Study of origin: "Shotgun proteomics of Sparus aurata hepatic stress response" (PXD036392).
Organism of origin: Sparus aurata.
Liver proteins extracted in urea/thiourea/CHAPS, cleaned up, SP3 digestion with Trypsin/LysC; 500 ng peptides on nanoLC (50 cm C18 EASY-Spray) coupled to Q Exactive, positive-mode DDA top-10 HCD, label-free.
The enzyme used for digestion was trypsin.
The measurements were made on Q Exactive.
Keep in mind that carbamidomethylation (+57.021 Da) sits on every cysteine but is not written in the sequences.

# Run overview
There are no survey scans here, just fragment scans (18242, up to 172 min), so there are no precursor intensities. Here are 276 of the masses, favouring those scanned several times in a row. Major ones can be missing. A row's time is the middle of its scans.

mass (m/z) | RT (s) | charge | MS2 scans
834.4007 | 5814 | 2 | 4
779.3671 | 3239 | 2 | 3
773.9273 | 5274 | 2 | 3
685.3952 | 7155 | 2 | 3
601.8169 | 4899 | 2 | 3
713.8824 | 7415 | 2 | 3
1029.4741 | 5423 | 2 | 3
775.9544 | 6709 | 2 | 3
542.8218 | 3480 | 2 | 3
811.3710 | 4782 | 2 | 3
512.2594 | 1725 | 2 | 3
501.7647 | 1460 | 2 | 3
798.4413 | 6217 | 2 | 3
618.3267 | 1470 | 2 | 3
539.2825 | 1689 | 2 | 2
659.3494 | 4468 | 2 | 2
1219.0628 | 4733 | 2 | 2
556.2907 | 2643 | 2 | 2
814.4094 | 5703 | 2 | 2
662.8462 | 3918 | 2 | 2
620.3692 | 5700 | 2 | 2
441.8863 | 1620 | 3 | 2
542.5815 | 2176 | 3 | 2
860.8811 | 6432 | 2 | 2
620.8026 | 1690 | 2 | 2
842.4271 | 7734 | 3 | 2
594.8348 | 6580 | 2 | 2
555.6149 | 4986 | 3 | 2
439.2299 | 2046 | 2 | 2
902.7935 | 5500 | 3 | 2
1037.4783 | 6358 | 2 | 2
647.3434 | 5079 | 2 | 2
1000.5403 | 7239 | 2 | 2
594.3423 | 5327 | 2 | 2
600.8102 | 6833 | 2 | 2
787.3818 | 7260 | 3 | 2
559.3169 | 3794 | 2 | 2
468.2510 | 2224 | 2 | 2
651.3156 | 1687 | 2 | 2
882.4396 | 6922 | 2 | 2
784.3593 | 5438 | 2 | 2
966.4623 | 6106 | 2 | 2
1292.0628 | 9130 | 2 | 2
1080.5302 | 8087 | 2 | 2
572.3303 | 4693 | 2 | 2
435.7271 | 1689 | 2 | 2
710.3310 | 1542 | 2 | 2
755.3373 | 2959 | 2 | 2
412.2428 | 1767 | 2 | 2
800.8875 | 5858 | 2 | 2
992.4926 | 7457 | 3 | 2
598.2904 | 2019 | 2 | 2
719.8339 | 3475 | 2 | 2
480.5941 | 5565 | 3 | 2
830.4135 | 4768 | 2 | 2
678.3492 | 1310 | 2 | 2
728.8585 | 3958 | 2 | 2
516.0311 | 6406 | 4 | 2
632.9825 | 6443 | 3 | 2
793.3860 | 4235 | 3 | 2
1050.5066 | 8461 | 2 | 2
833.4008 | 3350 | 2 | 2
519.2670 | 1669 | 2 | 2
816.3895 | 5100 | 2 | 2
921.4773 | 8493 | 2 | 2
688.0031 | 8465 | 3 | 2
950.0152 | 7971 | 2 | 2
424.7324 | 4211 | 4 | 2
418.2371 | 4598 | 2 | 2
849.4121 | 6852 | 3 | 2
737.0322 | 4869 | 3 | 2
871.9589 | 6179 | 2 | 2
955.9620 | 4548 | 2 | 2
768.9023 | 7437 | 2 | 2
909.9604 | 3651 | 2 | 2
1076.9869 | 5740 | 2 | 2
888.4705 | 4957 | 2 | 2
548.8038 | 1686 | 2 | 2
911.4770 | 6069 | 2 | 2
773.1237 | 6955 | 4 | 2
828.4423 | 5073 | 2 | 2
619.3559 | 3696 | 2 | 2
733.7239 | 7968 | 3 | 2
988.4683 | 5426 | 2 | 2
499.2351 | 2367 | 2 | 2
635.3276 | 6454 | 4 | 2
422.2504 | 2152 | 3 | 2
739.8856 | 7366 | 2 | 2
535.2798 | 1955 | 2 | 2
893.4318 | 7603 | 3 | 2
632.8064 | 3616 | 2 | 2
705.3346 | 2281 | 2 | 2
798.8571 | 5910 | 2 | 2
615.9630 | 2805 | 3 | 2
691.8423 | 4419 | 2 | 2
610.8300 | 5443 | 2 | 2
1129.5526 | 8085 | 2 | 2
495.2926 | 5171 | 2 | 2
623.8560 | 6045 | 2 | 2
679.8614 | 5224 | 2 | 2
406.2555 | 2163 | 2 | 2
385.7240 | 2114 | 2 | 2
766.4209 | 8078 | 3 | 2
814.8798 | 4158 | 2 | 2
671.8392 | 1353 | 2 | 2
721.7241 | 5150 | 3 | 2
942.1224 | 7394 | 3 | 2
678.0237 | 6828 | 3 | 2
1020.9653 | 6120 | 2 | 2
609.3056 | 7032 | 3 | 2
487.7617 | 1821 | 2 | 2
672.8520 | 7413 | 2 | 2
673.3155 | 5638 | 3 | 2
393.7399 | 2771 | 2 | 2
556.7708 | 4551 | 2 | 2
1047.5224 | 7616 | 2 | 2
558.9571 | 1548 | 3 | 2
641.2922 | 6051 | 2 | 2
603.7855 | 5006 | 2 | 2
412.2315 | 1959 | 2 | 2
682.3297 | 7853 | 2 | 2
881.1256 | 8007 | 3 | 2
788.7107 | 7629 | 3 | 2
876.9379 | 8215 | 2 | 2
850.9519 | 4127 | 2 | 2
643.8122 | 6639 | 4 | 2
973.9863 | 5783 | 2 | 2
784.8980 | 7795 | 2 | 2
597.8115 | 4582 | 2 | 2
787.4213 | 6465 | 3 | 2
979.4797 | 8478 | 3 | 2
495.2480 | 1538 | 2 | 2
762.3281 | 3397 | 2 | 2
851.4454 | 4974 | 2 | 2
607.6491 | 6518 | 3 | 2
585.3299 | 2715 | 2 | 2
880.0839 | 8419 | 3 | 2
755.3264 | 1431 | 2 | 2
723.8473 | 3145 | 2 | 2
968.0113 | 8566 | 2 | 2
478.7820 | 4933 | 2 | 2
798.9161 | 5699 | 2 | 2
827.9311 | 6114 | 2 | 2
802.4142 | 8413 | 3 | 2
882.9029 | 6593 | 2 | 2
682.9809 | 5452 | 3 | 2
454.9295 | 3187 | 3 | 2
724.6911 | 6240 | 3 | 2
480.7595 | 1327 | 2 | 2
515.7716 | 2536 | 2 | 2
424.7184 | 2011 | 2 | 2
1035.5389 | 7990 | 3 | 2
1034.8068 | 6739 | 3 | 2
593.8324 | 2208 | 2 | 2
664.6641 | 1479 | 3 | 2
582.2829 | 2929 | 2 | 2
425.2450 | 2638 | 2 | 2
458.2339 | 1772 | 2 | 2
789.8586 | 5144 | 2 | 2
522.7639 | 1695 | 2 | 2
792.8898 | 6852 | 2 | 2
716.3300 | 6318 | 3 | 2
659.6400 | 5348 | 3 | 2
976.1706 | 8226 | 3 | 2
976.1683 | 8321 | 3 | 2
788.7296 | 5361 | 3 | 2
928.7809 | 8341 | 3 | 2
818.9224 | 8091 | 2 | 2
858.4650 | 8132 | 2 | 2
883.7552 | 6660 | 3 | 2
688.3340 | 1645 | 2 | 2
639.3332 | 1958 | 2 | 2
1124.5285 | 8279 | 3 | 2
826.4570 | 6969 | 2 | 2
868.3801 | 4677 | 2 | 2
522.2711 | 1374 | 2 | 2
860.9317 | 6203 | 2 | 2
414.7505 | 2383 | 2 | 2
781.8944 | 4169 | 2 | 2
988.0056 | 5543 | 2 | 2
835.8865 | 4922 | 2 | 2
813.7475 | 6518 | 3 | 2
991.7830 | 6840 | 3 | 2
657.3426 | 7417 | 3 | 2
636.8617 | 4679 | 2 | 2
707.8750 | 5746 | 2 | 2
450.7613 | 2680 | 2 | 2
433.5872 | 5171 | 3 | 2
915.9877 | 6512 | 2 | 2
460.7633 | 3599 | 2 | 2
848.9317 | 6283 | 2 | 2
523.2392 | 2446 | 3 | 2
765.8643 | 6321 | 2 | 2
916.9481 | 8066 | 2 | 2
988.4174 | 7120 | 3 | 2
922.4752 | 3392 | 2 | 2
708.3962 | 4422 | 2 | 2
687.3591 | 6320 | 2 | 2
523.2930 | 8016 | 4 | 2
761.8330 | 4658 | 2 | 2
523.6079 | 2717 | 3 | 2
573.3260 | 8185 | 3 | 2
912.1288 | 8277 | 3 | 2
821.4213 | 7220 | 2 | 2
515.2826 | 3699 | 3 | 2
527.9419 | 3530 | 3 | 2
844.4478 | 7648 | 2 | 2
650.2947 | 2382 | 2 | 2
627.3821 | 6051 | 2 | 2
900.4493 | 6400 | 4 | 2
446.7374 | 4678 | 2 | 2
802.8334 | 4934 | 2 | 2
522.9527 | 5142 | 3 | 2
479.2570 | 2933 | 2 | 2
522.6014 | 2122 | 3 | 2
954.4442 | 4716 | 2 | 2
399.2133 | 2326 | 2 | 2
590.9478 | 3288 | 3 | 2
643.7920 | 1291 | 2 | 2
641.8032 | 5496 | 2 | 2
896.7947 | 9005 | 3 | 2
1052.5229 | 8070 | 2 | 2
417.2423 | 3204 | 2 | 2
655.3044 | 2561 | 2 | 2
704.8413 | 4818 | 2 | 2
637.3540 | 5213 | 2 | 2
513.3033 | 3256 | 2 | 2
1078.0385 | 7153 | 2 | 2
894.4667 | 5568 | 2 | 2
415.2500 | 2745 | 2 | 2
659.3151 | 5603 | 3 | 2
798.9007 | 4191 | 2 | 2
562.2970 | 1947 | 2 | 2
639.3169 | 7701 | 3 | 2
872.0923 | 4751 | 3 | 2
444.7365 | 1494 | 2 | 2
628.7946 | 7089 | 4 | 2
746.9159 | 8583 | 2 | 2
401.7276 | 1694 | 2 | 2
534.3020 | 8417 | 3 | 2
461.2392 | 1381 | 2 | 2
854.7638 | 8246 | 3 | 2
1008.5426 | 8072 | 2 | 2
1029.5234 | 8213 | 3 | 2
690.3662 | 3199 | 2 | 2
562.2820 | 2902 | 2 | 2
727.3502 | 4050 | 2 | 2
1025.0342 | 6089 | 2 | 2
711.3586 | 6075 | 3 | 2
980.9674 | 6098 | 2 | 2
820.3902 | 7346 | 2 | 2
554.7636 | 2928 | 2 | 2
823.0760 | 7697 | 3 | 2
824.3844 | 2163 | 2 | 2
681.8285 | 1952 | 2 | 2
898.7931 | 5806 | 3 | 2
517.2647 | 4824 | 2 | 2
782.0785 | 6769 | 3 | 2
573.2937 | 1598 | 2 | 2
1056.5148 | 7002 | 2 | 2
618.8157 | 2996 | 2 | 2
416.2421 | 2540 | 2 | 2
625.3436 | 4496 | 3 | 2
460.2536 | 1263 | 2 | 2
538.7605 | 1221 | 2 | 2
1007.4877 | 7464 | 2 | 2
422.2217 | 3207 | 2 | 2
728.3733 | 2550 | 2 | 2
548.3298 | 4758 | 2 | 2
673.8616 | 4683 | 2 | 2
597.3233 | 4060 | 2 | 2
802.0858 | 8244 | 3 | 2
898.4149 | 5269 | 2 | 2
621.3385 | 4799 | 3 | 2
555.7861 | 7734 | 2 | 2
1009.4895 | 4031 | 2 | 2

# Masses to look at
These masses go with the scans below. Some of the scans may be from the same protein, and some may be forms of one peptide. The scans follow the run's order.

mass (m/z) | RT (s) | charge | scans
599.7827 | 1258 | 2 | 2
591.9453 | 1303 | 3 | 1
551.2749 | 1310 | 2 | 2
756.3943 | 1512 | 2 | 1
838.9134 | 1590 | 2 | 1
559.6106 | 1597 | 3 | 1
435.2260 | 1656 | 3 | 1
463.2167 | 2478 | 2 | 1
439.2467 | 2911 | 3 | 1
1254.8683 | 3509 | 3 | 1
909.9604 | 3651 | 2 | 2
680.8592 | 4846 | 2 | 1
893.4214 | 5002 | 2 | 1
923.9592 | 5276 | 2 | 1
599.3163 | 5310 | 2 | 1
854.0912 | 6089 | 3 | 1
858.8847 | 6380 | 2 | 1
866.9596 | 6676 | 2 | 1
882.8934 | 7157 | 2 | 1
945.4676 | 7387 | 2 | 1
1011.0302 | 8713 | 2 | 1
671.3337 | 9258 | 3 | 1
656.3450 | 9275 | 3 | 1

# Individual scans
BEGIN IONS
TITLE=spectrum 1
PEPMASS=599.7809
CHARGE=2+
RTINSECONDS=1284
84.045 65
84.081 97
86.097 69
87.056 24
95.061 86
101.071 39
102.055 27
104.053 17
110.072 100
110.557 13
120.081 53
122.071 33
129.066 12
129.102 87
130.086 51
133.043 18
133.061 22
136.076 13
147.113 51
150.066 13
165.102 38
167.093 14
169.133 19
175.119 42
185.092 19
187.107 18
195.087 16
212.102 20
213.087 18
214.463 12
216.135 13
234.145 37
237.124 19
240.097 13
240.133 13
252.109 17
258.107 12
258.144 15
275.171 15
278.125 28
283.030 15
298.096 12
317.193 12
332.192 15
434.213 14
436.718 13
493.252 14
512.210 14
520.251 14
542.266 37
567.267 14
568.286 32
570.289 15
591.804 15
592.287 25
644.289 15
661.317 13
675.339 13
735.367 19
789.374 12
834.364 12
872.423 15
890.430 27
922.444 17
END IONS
Annotated peaks: y1 (147.113) | y2 (234.145) | y6 (735.367) | y7 (872.423) | y7^2 (436.718) | y9^2 (542.266) | b2 (213.087) | y1-H2O (129.102) | y1-NH3 (130.086) | y2-H2O (216.135) | a2 (185.092) | immonium E-H2O (84.045) | immonium K-NH3 (84.081) | immonium L/I (86.097) | immonium N (87.056) | immonium Q (101.071) | immonium E (102.055) | immonium M (104.053) | immonium H (110.072)
Candidate: DPNHEIQMSK
Chance of being right: 99%

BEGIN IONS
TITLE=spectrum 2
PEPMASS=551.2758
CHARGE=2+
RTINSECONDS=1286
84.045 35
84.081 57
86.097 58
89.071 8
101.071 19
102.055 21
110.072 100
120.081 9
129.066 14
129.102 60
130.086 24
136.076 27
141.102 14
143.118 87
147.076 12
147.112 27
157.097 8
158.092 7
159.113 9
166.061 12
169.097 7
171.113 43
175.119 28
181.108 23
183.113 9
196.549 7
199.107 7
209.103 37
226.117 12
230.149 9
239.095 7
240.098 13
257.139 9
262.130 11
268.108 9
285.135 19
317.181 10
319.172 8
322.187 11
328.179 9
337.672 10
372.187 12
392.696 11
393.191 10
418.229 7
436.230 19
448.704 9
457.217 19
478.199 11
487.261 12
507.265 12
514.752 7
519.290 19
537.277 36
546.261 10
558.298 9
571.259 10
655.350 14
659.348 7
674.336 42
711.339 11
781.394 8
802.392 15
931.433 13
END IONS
Annotated peaks: y1 (175.119) | y2 (322.187) | y3 (436.230) | y4 (537.277) | y5 (674.336) | y5^2 (337.672) | y6 (802.392) | y7 (931.433) | b2 (171.113) | y1-NH3 (158.092) | y6-H2O^2 (392.696) | y6-NH3^2 (393.191) | y7-H2O^2 (457.217) | a2 (143.118) | immonium E-H2O (84.045) | immonium L/I (86.097) | immonium Q (101.071) | immonium E (102.055) | immonium H (110.072) | immonium F (120.081)
Candidate: GIEQHTNFR
Chance of being right: 99%
Likely interfering peptide: RGPSTPDPSTPAGAPSR/3 at m/z 550.94, with y5 (487.261) | y6 (558.298) | y7 (655.350) | b7 (711.339)

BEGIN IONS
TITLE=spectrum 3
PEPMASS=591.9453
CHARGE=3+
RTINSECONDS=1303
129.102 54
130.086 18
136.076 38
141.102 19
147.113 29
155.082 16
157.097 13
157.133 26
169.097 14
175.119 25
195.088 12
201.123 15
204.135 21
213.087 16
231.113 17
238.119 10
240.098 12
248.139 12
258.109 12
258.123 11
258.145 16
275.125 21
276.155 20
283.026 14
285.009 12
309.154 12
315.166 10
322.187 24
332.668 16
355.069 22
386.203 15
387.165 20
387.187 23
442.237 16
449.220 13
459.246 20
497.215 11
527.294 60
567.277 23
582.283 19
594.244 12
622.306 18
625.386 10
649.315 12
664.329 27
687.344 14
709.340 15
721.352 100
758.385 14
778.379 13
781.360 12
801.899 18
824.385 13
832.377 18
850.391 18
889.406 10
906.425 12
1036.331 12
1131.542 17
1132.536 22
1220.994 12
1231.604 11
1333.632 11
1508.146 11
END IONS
Annotated peaks: y1 (147.113) | y2 (276.155) | y4 (567.277) | y5 (664.329) | y5^2 (332.668) | y6 (721.352) | y7 (850.391) | b3 (322.187) | b4 (459.246) | b5 (622.306) | b6 (709.340) | y1-H2O (129.102) | y1-NH3 (130.086) | y2-H2O (258.145) | y3-H2O (386.203) | y3-NH3 (387.187) | y7-H2O (832.377) | b8-H2O (906.425) | a2 (157.133) | immonium Y (136.076)
Candidate: ALHHYSNTEGPYQEK
Chance of being right: 99%

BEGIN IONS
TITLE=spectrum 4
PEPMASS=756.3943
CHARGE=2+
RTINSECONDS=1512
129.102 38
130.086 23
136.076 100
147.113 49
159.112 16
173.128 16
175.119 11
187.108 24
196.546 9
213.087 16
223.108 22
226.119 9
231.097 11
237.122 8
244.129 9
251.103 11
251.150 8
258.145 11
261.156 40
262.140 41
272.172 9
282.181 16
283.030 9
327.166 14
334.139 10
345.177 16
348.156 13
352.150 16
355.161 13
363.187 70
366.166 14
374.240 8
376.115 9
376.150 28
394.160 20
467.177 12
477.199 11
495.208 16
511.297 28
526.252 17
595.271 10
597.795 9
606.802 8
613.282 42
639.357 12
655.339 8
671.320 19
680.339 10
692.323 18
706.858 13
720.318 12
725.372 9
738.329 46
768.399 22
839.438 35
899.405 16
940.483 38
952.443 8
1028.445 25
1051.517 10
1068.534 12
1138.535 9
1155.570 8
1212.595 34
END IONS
Annotated peaks: y1 (147.113) | y2 (261.156) | y3 (374.240) | y4 (511.297) | y5 (639.357) | y6 (768.399) | y7 (839.438) | y8 (940.483) | y9 (1068.534) | y10 (1155.570) | y11 (1212.595) | y11^2 (606.802) | y13^2 (706.858) | b2 (187.108) | b11 (1138.535) | y1-H2O (129.102) | y1-NH3 (130.086) | y2-NH3 (244.129) | y9-NH3 (1051.517) | y11-H2O^2 (597.795) | b3-H2O (282.181) | b7-H2O (655.339) | a2 (159.112) | int SLG (258.145) | int SLGS (345.177)
Candidate: VSLGSQTAEQHINK
Chance of being right: 99%

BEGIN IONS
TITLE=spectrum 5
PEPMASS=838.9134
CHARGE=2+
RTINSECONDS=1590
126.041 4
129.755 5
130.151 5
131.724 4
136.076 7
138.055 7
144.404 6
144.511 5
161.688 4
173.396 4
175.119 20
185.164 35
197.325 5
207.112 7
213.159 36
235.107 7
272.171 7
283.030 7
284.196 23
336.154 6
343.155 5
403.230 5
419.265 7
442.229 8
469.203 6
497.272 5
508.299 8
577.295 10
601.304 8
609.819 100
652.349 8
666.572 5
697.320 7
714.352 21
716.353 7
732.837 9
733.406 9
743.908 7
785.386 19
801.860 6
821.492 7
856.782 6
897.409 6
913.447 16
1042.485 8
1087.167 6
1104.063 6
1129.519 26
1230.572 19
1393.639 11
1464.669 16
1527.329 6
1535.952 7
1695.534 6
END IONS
Annotated peaks: y1 (175.119) | y3 (403.230) | y5 (577.295) | y6 (714.352) | y7 (785.386) | y8 (913.447) | y9 (1042.485) | y10 (1129.519) | y11 (1230.572) | y12 (1393.639) | y12^2 (697.320) | y13 (1464.669) | y13^2 (732.837) | b2 (213.159) | b3 (284.196) | a2 (185.164) | int AY-CO (207.112) | int AY (235.107) | int AYT (336.154) | immonium Y (136.076)
Candidate: LVAYTSEQAHSSVER
Chance of being right: 99%

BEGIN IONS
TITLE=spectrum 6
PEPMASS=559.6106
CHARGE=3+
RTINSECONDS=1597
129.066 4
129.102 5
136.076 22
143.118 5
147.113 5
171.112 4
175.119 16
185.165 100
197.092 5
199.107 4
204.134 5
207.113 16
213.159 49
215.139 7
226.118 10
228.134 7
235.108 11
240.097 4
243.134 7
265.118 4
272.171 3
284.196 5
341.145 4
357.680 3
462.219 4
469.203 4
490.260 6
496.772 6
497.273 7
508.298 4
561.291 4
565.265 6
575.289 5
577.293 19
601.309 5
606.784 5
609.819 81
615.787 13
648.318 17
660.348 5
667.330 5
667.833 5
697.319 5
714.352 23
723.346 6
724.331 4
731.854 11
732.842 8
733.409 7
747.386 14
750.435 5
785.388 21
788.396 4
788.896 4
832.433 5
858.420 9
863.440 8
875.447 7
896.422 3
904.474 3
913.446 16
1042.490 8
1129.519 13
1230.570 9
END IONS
Same neutral mass as scan 5, in a different charge state and at about the same time. Shared peaks include that scan's y6, y7, y8, y9, y10, y11, y12^2 and y13^2.
Annotated peaks: y1 (175.119) | y4 (490.260) | y5 (577.293) | y6 (714.352) | y6^2 (357.680) | y7 (785.388) | y8 (913.446) | y9 (1042.490) | y10 (1129.519) | y10^2 (565.265) | y11 (1230.570) | y11^2 (615.787) | y12^2 (697.319) | y13^2 (732.842) | b2 (213.159) | b3 (284.196) | y8-NH3 (896.422) | y11-H2O^2 (606.784) | y13-NH3^2 (724.331) | a2 (185.165) | int VA-CO (143.118) | int VA (171.112) | int AY-CO (207.113) | int AY (235.108) | int YT (265.118) | immonium Y (136.076)
Candidate: LVAYTSEQAHSSVER
Chance of being right: 99%

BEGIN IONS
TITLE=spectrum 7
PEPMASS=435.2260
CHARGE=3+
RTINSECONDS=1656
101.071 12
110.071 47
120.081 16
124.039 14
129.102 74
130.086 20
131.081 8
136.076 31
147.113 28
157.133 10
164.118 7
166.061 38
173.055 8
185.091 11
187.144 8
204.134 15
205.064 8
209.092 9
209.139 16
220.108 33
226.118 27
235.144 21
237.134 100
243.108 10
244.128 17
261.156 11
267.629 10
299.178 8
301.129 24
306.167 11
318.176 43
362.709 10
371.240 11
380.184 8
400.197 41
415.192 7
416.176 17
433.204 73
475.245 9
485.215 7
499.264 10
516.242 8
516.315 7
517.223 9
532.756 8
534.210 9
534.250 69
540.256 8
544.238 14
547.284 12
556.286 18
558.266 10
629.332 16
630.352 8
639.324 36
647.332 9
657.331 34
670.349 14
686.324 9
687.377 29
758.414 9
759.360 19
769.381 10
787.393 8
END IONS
Annotated peaks: y1 (147.113) | y2 (261.156) | y2^2 (131.081) | y3 (318.176) | y4 (433.204) | y5 (534.250) | y5^2 (267.629) | y6 (647.332) | b2 (237.134) | b3 (400.197) | b4 (499.264) | b5 (556.286) | b6 (657.331) | y1-H2O (129.102) | y1-NH3 (130.086) | y2-NH3 (244.128) | y4-H2O (415.192) | y4-NH3 (416.176) | y5-H2O (516.242) | y5-NH3 (517.223) | y8-H2O (787.393) | b6-H2O (639.324) | a2 (209.139) | int N[+0.9840]G (173.055) | int HY (301.129) | immonium H (110.071) | immonium Y (136.076)
Candidate: VHYVGTLTN[+0.9840]GNK
Chance of being right: 98%

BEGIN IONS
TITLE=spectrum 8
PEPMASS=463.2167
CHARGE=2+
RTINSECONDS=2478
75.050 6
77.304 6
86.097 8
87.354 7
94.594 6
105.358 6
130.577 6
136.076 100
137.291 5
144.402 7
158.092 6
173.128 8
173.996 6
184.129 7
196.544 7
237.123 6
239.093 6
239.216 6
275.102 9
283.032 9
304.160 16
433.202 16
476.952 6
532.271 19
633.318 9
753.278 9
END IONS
Annotated peaks: y2 (304.160) | y3 (433.202) | y4 (532.271) | y5 (633.318) | y1-NH3 (158.092) | b2-H2O (275.102) | immonium Y (136.076)
Candidate: [+42.0106]-SYTVEER
Chance of being right: 99%

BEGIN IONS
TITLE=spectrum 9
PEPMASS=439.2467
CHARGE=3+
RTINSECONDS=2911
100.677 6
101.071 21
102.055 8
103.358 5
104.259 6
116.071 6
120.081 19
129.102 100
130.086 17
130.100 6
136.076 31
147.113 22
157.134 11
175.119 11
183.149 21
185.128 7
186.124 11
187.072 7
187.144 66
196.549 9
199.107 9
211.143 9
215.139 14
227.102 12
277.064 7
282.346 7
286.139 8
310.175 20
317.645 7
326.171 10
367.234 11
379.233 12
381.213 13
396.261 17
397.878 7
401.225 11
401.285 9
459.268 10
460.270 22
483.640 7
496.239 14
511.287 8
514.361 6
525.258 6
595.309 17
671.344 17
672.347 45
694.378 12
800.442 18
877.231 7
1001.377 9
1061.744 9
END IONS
Annotated peaks: y1 (147.113) | y2 (310.175) | y3 (381.213) | y4 (496.239) | y5 (595.309) | y6 (694.378) | b2 (186.124) | b4 (396.261) | y1-H2O (129.102) | y1-NH3 (130.086) | b4-NH3 (379.233) | int VDA (286.139) | int PEV (326.171) | immonium E (102.055) | immonium Y (136.076)
Candidate: GKPIPEVVDAYK
Chance of being right: 99%

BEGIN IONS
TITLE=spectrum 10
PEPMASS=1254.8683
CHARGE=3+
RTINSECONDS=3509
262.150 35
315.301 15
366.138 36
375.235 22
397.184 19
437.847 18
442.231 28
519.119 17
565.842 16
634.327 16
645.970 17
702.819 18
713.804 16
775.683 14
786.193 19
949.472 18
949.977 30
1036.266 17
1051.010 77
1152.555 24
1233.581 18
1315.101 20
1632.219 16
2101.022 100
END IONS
Annotated peaks: none made
Candidate: no confident match

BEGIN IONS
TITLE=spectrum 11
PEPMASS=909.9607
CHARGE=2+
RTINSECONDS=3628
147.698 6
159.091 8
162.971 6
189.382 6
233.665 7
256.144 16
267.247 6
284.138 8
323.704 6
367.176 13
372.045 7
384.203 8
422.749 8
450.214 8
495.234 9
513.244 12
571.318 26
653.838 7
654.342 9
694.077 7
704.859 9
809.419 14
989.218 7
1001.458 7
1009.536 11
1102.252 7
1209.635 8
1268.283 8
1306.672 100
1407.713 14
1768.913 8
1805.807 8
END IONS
Annotated peaks: y5 (571.318) | y7 (809.419) | y9 (1009.536) | y11 (1209.635) | y12 (1306.672) | y12^2 (653.838) | y13 (1407.713) | b5 (513.244) | b5-H2O (495.234) | int PW-CO (256.144) | int PW (284.138) | immonium W (159.091) | y12^2 isotope (654.342)
Candidate: AGPWTPEATVTHPEAVR
Chance of being right: 90%

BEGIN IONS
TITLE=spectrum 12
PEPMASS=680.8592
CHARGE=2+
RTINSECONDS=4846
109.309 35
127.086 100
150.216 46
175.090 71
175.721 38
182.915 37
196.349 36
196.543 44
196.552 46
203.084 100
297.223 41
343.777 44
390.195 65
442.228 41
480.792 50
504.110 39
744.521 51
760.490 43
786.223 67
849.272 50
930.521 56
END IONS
Annotated peaks: y4 (390.195) | y9 (930.521) | b2 (203.084) | a2 (175.090)
Candidate: AMVESVQLIADGK
Chance of being right: 90%

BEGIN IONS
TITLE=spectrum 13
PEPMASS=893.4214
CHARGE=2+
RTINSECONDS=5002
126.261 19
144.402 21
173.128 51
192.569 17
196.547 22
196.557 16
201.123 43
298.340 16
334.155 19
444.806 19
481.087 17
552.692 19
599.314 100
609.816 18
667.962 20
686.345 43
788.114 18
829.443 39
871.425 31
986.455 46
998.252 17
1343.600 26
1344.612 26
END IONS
Annotated peaks: y5 (599.314) | y6 (686.345) | y8 (871.425) | y9 (986.455) | y12 (1343.600) | b2 (201.123) | a2 (173.128) | y12 isotope (1344.612)
Candidate: SLELNGWDGQSPPTER
Chance of being right: 90%

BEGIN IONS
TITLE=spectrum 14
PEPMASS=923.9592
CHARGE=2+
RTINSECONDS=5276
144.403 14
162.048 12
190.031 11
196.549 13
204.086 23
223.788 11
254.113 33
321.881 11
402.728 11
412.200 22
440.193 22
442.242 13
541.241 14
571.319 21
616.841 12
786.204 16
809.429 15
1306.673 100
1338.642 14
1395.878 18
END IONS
Annotated peaks: y5 (571.319) | y7 (809.429) | y12 (1306.673) | b3 (254.113) | b4 (440.193) | b5 (541.241) | a4 (412.200)
Candidate: [+27.9949]-AGPWTPEATVTHPEAVR
Chance of being right: 40%

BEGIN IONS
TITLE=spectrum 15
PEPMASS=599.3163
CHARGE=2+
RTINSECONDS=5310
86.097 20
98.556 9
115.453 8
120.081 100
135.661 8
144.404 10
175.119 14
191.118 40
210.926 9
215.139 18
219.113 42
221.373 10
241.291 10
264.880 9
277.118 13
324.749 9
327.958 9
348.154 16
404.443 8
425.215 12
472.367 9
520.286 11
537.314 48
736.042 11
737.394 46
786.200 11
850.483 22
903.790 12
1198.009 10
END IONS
Annotated peaks: y1 (175.119) | y3 (425.215) | y6 (737.394) | y7 (850.483) | b2 (219.113) | b3 (348.154) | y4-H2O (520.286) | a2 (191.118) | immonium L/I (86.097) | immonium F (120.081)
Candidate: FAELAQLYSR
Chance of being right: 99%

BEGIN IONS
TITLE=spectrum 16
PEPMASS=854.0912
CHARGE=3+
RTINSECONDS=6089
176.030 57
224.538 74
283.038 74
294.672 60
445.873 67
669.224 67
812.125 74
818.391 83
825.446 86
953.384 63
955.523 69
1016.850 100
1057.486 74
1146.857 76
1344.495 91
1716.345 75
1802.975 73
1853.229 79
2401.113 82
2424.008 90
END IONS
Annotated peaks: none made
Candidate: unassigned

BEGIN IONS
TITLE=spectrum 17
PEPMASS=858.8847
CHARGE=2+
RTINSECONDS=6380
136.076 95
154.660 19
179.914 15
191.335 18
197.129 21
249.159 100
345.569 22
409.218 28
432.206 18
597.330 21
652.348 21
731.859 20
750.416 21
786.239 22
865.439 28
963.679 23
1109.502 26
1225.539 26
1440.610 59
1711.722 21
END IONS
Annotated peaks: y3 (409.218) | y9 (1109.502) | y12 (1440.610) | a2 (249.159) | immonium Y (136.076)
Candidate: IYSEDEEDVLDSFR
Chance of being right: 60%

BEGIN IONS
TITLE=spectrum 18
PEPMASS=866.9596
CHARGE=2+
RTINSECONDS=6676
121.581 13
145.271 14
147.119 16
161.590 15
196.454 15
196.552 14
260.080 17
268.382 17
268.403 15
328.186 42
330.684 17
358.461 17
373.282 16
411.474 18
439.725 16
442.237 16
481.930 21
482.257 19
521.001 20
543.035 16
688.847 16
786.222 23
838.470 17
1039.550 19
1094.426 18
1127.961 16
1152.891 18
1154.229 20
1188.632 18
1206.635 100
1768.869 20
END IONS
Annotated peaks: y6 (838.470) | y10 (1206.635) | b3 (328.186) | y10-H2O (1188.632)
Candidate: VDLAQPAEAIHNWIR
Chance of being right: 60%

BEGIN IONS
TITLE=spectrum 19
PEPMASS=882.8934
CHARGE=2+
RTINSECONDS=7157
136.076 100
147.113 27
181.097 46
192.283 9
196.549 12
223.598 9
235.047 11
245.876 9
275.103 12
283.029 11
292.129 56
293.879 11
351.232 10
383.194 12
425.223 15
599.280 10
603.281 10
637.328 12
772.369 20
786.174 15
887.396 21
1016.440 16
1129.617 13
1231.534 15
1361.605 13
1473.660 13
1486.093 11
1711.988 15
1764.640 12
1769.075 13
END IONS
Annotated peaks: y1 (147.113) | y3 (425.223) | y6 (772.369) | y7 (887.396) | y8 (1016.440) | y10 (1231.534) | y12 (1473.660) | b2 (292.129) | b2-NH3 (275.103) | b5-H2O (603.281) | immonium Y (136.076)
Candidate: YQLESQEN[+0.9840]FEAFMK
Chance of being right: 99%

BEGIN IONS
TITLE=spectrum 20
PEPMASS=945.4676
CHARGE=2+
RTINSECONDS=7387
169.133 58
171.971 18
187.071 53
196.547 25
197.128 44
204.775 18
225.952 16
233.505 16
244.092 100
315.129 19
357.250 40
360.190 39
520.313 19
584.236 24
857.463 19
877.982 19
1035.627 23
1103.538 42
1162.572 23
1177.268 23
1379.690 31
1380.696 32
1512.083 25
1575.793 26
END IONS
Annotated peaks: y3 (357.250) | y4 (520.313) | y8 (1103.538) | y10 (1379.690) | y12 (1575.793) | b2 (187.071) | b3 (244.092) | b4 (315.129) | int PV-CO (169.133) | int PV (197.128) | int PVY (360.190) | int YEYQ (584.236) | y10 isotope (1380.696)
Candidate: DAGAPVYLYEYQYPLK
Chance of being right: 90%

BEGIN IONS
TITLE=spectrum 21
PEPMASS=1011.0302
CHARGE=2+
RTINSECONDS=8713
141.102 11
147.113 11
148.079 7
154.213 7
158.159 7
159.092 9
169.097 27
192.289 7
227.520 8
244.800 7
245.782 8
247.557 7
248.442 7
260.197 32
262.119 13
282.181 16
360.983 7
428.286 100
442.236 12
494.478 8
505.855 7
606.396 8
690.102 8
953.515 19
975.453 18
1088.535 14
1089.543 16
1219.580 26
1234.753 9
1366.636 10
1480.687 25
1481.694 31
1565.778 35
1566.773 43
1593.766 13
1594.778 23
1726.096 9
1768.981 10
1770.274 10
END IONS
Annotated peaks: y1 (147.113) | y2 (260.197) | y4 (428.286) | y17^2 (953.515) | b9 (975.453) | b10 (1088.535) | b11 (1219.580) | b12 (1366.636) | b13 (1480.687) | b14 (1593.766) | a14 (1565.778) | int PA-CO (141.102) | int PA (169.097) | int FN (262.119) | int IPA (282.181) | b10 isotope (1089.543) | b13 isotope (1481.694) | a14 isotope (1566.773) | b14 isotope (1594.778)
Candidate: DGFREVVGDLMFNIPAIK
Chance of being right: 99%

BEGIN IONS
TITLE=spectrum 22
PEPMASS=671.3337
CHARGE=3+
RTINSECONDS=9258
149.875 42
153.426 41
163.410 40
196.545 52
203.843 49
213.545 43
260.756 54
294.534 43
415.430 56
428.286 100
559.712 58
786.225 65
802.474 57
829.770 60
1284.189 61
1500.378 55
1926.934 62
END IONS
Annotated peaks: y4 (428.286) | y7 (802.474)
Candidate: DGFTEMLGDLMFNIPAIK
Chance of being right: 60%

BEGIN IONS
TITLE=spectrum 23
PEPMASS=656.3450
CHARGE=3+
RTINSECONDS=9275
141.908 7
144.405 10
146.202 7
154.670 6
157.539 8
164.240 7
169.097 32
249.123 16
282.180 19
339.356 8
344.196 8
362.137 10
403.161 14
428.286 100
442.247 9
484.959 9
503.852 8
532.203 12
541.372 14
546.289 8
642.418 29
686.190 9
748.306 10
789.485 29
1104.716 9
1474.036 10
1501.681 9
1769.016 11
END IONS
Annotated peaks: y4 (428.286) | y5 (541.372) | y6 (642.418) | y7 (789.485) | b4-H2O (403.161) | b5-H2O (532.203) | int PA (169.097) | int FT (249.123) | int IPA (282.180) | int TEM (362.137)
Candidate: DGFTEMVGDLIFTIPAIK
Chance of being right: 60%

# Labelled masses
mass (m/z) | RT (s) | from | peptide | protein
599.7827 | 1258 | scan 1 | DPNHEIQMSK | si:ch211-255i20.3
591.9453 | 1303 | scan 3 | ALHHYSNTEGPYQEK | MOGS
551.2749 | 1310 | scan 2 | GIEQHTNFR | GNE
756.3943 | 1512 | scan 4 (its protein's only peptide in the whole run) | VSLGSQTAEQHINK | Ig-like domain-containing protein (A0A671Z0T2) (rests on one peptide)
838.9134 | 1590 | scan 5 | LVAYTSEQAHSSVER | DDC
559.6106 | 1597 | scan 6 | LVAYTSEQAHSSVER | DDC
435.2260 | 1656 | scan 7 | VHYVGTLTN[+0.9840]GNK | peptidylprolyl isomerase (A0A671TUY9)
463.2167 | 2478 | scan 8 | [+42.0106]-SYTVEER | PPA1
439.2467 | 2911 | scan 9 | GKPIPEVVDAYK | ALDH1L2
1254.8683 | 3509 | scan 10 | unknown | -
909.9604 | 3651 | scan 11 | AGPWTPEATVTHPEAVR | BHMT
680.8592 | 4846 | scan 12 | AMVESVQLIADGK | ALDH1L2
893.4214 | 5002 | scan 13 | SLELNGWDGQSPPTER | DPYD
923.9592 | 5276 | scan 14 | [+27.9949]-AGPWTPEATVTHPEAVR (only a guess) | BHMT, if the peptide is right
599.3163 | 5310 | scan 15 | FAELAQLYSR | NIT2
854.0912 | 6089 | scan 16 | unknown | -
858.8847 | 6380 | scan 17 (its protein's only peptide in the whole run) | IYSEDEEDVLDSFR (uncertain) | Ig-like domain-containing protein (A0A671XIU5), if the peptide is right (rests on one peptide)
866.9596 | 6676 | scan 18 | VDLAQPAEAIHNWIR (uncertain) | ALDH1L2, if the peptide is right
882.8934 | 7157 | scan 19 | YQLESQEN[+0.9840]FEAFMK | FABP1
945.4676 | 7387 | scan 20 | DAGAPVYLYEYQYPLK | a variant or close relative of Carboxylesterase type B domain-containing protein (A0A671U713)
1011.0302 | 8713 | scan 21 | DGFREVVGDLMFNIPAIK | a variant or close relative of Carboxylesterase type B domain-containing protein (A0A671U713)
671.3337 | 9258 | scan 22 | DGFTEMLGDLMFNIPAIK (uncertain) | Carboxylesterase type B domain-containing protein (A0A671U713), if the peptide is right
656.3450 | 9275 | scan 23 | DGFTEMVGDLIFTIPAIK (uncertain) | a variant or close relative of Carboxylesterase type B domain-containing protein (A0A671U713), if the peptide is right

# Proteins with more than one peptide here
- Scans 9 and 12: 2 peptides of 10-formyltetrahydrofolate dehydrogenase (ALDH1L2, A0A671WGF7). These scans cover residues 85-96 and 197-209 of its 923 residues. Scan 18 may belong here too.
- Scans 20 and 21: 2 peptides of Carboxylesterase type B domain-containing protein (A0A671U713) or of its close relatives. Scans 22 and 23 may belong here too.